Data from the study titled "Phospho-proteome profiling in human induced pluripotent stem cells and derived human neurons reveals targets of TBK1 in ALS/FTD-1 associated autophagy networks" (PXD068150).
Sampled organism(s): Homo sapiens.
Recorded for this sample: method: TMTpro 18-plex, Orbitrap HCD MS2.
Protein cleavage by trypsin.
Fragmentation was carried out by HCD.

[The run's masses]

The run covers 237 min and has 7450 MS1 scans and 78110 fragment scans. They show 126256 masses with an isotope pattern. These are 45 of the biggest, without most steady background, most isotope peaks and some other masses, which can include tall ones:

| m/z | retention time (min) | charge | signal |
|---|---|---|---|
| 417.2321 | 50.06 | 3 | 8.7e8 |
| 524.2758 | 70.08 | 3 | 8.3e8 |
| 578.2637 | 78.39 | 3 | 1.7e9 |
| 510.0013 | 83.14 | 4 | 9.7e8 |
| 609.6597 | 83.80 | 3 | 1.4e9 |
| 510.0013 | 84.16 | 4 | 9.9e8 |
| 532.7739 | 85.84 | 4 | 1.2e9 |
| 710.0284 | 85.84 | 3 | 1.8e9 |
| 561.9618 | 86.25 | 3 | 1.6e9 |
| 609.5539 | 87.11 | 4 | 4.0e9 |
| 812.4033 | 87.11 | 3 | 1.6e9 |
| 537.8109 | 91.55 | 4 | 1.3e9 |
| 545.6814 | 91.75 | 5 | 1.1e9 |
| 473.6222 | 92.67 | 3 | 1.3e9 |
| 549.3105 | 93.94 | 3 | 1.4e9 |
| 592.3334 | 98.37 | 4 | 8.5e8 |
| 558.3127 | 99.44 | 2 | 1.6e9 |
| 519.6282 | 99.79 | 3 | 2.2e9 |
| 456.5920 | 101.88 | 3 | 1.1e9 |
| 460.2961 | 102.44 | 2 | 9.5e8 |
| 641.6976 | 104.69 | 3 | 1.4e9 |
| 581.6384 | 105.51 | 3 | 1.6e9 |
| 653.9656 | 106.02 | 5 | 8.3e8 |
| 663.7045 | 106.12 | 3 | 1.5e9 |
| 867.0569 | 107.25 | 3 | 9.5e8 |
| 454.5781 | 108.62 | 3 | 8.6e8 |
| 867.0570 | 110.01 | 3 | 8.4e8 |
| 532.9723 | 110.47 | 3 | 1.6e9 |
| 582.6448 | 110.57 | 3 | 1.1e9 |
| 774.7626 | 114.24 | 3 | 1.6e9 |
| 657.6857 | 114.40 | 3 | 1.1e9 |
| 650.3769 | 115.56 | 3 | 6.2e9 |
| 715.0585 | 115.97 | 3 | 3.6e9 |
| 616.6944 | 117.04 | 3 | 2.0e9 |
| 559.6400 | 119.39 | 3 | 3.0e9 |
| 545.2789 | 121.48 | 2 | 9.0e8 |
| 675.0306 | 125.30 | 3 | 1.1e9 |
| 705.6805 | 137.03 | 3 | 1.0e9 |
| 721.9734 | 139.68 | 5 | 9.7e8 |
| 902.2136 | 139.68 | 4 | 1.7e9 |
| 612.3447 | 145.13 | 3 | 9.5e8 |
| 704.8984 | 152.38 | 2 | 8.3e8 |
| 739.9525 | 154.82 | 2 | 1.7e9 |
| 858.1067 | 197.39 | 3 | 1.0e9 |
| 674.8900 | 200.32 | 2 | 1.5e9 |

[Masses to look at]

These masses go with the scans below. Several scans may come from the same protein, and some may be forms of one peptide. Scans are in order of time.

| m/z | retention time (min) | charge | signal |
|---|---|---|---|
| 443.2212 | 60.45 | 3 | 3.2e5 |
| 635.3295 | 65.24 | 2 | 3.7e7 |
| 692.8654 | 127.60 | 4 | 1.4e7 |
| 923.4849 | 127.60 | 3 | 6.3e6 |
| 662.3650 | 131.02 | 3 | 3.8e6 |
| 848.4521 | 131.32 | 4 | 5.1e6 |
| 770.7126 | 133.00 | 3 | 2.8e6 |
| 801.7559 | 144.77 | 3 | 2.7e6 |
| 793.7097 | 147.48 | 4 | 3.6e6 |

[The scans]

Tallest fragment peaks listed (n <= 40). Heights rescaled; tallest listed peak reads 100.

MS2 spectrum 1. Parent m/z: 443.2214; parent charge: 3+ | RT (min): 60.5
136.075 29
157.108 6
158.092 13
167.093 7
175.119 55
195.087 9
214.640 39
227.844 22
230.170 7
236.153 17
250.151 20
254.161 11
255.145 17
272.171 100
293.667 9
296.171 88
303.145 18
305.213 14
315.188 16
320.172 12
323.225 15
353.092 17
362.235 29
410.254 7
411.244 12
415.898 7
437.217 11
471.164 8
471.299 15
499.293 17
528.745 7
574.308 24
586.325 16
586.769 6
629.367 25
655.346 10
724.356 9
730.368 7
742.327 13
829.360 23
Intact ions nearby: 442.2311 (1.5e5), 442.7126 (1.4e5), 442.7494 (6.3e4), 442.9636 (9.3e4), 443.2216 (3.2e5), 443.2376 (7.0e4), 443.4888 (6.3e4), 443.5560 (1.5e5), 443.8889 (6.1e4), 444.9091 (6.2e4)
Assignment: (tmtpro)-GHSC(triox)YRPR
Confidence in the match: 90%
Protein: Small ribosomal subunit protein eS6 (RPS6, P62753)
Peak identities: 175.119 [y1] | 272.171 [y2] | 214.640 [y3++] | 296.171 [y4++] | 742.327 [y5] | 829.360 [y6] | 362.235 [b1] | 499.293 [b2] | 250.151 [b2++] | 586.325 [b3] | 293.667 [b3++] | 528.745 [b6++] | 157.108 [y1-H2O] | 158.092 [y1-NH3] | 254.161 [y2-H2O] | 255.145 [y2-NH3] | 411.244 [y3-NH3] | 574.308 [y4-NH3] | 471.299 [a2] | 437.217 [p-H2O+++] | 320.172 [int. YR] | 471.164 [int. C(triox)YR] | 136.075 [imm(Y)] | 305.213 [tag ion]

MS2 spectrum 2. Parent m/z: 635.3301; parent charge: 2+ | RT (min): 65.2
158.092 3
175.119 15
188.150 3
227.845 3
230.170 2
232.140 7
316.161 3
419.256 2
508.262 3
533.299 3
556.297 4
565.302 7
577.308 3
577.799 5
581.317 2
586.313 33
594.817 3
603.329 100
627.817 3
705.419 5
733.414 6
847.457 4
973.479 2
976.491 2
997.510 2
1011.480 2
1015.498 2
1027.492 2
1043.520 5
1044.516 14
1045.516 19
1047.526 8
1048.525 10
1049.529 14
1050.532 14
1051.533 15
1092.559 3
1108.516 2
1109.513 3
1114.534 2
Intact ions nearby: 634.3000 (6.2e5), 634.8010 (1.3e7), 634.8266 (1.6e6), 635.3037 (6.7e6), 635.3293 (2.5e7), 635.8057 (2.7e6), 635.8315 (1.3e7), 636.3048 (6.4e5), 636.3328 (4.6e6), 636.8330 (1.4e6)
Assignment: (tmtpro)-NNTVNTM(ox)R
Confidence in the match: 90%
Protein: Glycogen phosphorylase, liver form (PYGL, P06737) (or a close relative)
Peak identities: 175.119 [y1] | 419.256 [b1] | 533.299 [b2] | 733.414 [b4] | 847.457 [b5] | 158.092 [y1-NH3] | 705.419 [a4] | 603.329 [p-CH4SO++]

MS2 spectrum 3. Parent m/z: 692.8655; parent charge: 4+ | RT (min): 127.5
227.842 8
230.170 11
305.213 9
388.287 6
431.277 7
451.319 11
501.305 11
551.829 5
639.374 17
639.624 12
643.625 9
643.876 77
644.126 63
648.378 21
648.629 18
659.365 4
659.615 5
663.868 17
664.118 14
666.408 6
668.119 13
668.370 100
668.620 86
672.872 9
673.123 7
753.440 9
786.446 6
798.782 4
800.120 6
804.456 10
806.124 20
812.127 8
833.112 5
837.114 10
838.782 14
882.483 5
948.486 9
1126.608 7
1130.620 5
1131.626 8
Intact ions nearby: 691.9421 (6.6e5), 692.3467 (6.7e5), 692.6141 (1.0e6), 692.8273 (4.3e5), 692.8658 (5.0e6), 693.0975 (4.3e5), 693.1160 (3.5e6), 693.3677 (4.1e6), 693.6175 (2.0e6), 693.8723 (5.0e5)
Assignment: (tmtpro)-LSSLRAS(ph)TSK(tmtpro)S(ph)ESSQK(tmtpro)
Confidence in the match: 40%
Also possible: (tmtpro)-LSSLRAS(ph)TS(ph)K(tmtpro)SESSQK(tmtpro), probability 25%
The peaks do not settle the modification site.
Protein: Small ribosomal subunit protein eS6 (RPS6, P62753), if the peptide is right
Peak identities, taking the likeliest candidate: 451.319 [y1] | 666.408 [y3] | 753.440 [y4] | 882.483 [y5] | 431.277 [b5++] | 786.446 [y9-H3PO4++] | 501.305 [b7-H3PO4++] | 551.829 [b8-H3PO4++] | 668.370 [p-H3PO4++++] | 305.213 [tag ion] | 668.620 [p-H3PO4++++ isotope]

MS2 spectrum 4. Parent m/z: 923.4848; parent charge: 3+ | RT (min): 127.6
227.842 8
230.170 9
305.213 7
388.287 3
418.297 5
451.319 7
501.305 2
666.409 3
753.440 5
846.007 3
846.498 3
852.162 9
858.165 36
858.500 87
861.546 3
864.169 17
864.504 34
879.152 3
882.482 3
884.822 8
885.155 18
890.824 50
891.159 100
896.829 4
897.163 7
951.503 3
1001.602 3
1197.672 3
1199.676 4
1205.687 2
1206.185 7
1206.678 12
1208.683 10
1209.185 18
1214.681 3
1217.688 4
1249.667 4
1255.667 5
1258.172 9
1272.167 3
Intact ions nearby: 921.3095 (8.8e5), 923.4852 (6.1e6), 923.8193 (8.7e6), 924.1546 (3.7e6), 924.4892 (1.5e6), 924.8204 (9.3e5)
Assignment: (tmtpro)-LSSLRAS(ph)TSK(tmtpro)S(ph)ESSQK(tmtpro)
Confidence in the match: 55%
Also possible: (tmtpro)-LSSLRAS(ph)TS(ph)K(tmtpro)SESSQK(tmtpro), probability 20%; (tmtpro)-LSSLRAS(ph)T(ph)SK(tmtpro)SESSQK(tmtpro), probability 10%
The peaks do not settle the modification site.
Protein: Small ribosomal subunit protein eS6 (RPS6, P62753), if the peptide is right
Peak identities, taking the likeliest candidate: 451.319 [y1] | 666.409 [y3] | 753.440 [y4] | 882.482 [y5] | 418.297 [b1] | 861.546 [b5] | 951.503 [y6-H3PO4] | 1001.602 [b7-H3PO4] | 501.305 [b7-H3PO4++] | 890.824 [p-H3PO4+++] | 305.213 [tag ion] | 891.159 [p-H3PO4+++ isotope]

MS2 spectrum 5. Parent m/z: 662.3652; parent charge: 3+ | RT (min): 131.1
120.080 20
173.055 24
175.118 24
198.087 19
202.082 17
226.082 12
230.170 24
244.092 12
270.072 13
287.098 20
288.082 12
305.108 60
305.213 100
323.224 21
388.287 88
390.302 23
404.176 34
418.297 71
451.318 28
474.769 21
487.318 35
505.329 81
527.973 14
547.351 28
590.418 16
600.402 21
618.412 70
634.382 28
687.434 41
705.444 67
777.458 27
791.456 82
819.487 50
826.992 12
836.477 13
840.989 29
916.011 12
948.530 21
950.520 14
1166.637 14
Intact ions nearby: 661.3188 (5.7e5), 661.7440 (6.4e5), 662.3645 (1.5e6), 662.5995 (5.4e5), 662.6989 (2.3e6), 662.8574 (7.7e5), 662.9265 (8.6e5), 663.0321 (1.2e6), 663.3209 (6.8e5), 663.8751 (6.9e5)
Assignment: (tmtpro)-ISLSNESNK(tmtpro)VNGN(deam)
Confidence in the match: 60%
Also possible: (tmtpro)-ISLSNESNK(tmtpro)VN(deam)GN, probability 40%
The peaks do not settle the modification site.
Protein: Glycogen phosphorylase, liver form (PYGL, P06737)
Peak identities, taking the likeliest candidate: 305.108 [y3] | 404.176 [y4] | 836.477 [y5] | 950.520 [y6] | 418.297 [b1] | 505.329 [b2] | 618.412 [b3] | 705.444 [b4] | 819.487 [b5] | 948.530 [b6] | 791.456 [b9++] | 840.989 [b10++] | 173.055 [y2-H2O] | 287.098 [y3-H2O] | 288.082 [y3-NH3] | 487.318 [b2-H2O] | 600.402 [b3-H2O] | 687.434 [b4-H2O] | 390.302 [a1] | 590.418 [a3] | 202.082 [int. SN] | 226.082 [int. NE-H2O] | 244.092 [int. NE] | 547.351 [int. NK(tmtpro)] | 634.382 [int. SNK(tmtpro)] | 305.213 [tag ion]

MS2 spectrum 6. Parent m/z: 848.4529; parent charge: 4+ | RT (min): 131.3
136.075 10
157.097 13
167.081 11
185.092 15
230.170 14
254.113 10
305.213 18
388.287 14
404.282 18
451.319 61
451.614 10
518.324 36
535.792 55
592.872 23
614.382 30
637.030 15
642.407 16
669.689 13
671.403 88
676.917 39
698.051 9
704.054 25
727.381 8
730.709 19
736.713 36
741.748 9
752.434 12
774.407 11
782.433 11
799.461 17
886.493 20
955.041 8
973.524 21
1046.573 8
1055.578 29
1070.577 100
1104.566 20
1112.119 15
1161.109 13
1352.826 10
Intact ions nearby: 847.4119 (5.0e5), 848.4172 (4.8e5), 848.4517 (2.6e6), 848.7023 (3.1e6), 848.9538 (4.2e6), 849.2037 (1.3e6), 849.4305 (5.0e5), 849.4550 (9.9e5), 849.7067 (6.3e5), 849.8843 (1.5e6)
Assignment: (tmtpro)-VNPHK(tmtpro)VS(ph)PASSVDSNIPSSQGYK(tmtpro)
Confidence in the match: 95%
Protein: AF4/FMR2 family member 4 (AFF4, Q9UHB7)
Peak identities: 451.319 [y1] | 614.382 [y2] | 671.403 [y3] | 799.461 [y4] | 886.493 [y5] | 973.524 [y6] | 1070.577 [y7] | 535.792 [y7++] | 404.282 [b1] | 518.324 [b2] | 752.434 [b4] | 592.872 [b5++] | 642.407 [b6++] | 669.689 [b13+++] | 1104.566 [b15++] | 736.713 [b15+++] | 1161.109 [b16++] | 774.407 [b16+++] | 782.433 [y4-NH3] | 1352.826 [b7-H3PO4] | 676.917 [b7-H3PO4++] | 955.041 [b13-H3PO4++] | 1055.578 [b15-H3PO4++] | 1112.119 [b16-H3PO4++] | 157.097 [int. PS-CO] | 167.081 [int. PS-H2O] | 185.092 [int. PS] | 136.075 [imm(Y)] | 305.213 [tag ion]

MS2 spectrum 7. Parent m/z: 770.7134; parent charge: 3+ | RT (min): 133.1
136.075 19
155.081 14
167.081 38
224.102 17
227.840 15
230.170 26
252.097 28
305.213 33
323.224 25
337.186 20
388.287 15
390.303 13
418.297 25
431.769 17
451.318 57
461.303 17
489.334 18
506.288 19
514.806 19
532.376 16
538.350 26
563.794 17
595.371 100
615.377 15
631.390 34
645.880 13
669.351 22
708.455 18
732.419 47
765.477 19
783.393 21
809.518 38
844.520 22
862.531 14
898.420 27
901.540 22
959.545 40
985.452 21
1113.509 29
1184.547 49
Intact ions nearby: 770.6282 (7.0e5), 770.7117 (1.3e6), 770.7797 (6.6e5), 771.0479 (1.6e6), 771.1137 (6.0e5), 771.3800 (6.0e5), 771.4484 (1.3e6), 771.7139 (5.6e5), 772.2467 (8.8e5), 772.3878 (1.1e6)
Assignment: (tmtpro)-NSYNN(deam)SQAPS(ph)PGLGSK(tmtpro)
Confidence in the match: 90%
Protein: AF4/FMR2 family member 4 (AFF4, Q9UHB7)
Peak identities: 451.318 [y1] | 538.350 [y2] | 595.371 [y3] | 708.455 [y4] | 765.477 [y5] | 862.531 [y6] | 431.769 [y6++] | 563.794 [y8++] | 506.288 [b2] | 669.351 [b3] | 783.393 [b4] | 898.420 [b5] | 985.452 [b6] | 1113.509 [b7] | 1184.547 [b8] | 844.520 [y6-H2O] | 514.806 [y8-H3PO4++] | 155.081 [int. PG] | 136.075 [imm(Y)] | 305.213 [tag ion]

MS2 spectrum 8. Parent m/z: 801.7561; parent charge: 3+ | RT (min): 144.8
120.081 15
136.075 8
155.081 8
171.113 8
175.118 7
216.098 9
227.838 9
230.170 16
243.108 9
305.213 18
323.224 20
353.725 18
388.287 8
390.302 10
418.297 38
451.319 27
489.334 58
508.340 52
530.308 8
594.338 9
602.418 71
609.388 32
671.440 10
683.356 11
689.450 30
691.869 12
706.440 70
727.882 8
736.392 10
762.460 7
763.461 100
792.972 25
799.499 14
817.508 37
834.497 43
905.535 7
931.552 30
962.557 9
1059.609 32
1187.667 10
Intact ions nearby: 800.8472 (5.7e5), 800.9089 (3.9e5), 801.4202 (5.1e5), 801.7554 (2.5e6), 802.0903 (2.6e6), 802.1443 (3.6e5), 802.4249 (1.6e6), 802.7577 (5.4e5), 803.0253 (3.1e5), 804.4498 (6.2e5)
Assignment: (tmtpro)-LALSQNQQSS(ph)GAAGPTGK(tmtpro)
Confidence in the match: 50%
Also possible: (tmtpro)-LALSQNQQS(ph)SGAAGPTGK(tmtpro), probability 45%
The peaks do not settle the modification site.
Protein: Luc7-like protein 3 (LUC7L3, O95232)
Peak identities, taking the likeliest candidate: 451.319 [y1] | 508.340 [y2] | 609.388 [y3] | 706.440 [y4] | 353.725 [y4++] | 763.461 [y5] | 834.497 [y6] | 905.535 [y7] | 962.557 [y8] | 418.297 [b1] | 489.334 [b2] | 602.418 [b3] | 689.450 [b4] | 817.508 [b5] | 931.552 [b6] | 1059.609 [b7] | 1187.667 [b8] | 671.440 [b4-H2O] | 799.499 [b5-H2O] | 390.302 [a1] | 155.081 [int. GP] | 216.098 [int. SQ] | 243.108 [int. QN] | 305.213 [tag ion]

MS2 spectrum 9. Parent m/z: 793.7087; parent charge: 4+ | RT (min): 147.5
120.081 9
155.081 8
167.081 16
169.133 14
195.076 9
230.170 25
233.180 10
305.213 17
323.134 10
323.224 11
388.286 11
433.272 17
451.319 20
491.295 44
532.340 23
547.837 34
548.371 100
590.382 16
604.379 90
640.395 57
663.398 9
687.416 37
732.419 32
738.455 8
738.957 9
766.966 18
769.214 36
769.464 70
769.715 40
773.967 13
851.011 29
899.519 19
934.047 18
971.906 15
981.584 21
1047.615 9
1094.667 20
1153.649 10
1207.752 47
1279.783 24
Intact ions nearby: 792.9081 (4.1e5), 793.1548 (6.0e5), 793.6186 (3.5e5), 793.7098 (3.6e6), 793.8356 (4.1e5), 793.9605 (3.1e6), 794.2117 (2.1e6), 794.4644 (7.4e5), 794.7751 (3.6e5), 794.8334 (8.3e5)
Assignment: (tmtpro)-EK(tmtpro)DLLPS(ph)PAGPVPSK(tmtpro)DPK(tmtpro)
Confidence in the match: 99%
Protein: AF4/FMR2 family member 4 (AFF4, Q9UHB7)
Peak identities: 451.319 [y1] | 548.371 [y2] | 663.398 [y3] | 1279.783 [y6] | 640.395 [y6++] | 738.455 [y8++] | 766.966 [y9++] | 851.011 [y11++] | 981.584 [b3] | 491.295 [b3++] | 1094.667 [b4] | 547.837 [b4++] | 1207.752 [b5] | 604.379 [b5++] | 934.047 [y13-H3PO4++] | 687.416 [b7-H3PO4++] | 769.214 [p-H3PO4++++] | 155.081 [int. GP] | 732.419 [int. PSK(tmtpro)D] | 305.213 [tag ion] | 738.957 [y8++ isotope] | 769.464 [p-H3PO4++++ isotope] | 769.715 [p-H3PO4++++ 2nd isotope]

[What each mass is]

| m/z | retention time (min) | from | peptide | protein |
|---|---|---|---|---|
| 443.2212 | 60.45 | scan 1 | (tmtpro)-GHSC(triox)YRPR | RPS6 |
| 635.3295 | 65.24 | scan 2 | (tmtpro)-NNTVNTM(ox)R | PYGL (or a close relative) |
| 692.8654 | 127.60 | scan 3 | (tmtpro)-LSSLRAS(ph)TSK(tmtpro)S(ph)ESSQK(tmtpro) (only a guess) | RPS6, if the peptide is right |
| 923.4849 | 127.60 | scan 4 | (tmtpro)-LSSLRAS(ph)TSK(tmtpro)S(ph)ESSQK(tmtpro) (uncertain) | RPS6, if the peptide is right |
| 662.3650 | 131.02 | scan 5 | (tmtpro)-ISLSNESNK(tmtpro)VNGN(deam) (site uncertain) | PYGL |
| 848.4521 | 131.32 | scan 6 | (tmtpro)-VNPHK(tmtpro)VS(ph)PASSVDSNIPSSQGYK(tmtpro) | AFF4 |
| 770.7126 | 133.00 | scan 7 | (tmtpro)-NSYNN(deam)SQAPS(ph)PGLGSK(tmtpro) | AFF4 |
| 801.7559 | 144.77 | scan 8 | (tmtpro)-LALSQNQQSS(ph)GAAGPTGK(tmtpro) (site uncertain) | LUC7L3 |
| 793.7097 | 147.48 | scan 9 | (tmtpro)-EK(tmtpro)DLLPS(ph)PAGPVPSK(tmtpro)DPK(tmtpro) | AFF4 |

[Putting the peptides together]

- Scans 2 and 5: 2 peptides of Glycogen phosphorylase, liver form (PYGL, P06737). These scans cover residues 236-243 and 835-847 of its 847 residues. 1 of the peptides could also come from a close relative.
- Scans 6, 7 and 9: 3 peptides of AF4/FMR2 family member 4 (AFF4, Q9UHB7). These scans cover residues 481-503, 808-825 and 1034-1049 of its 1163 residues.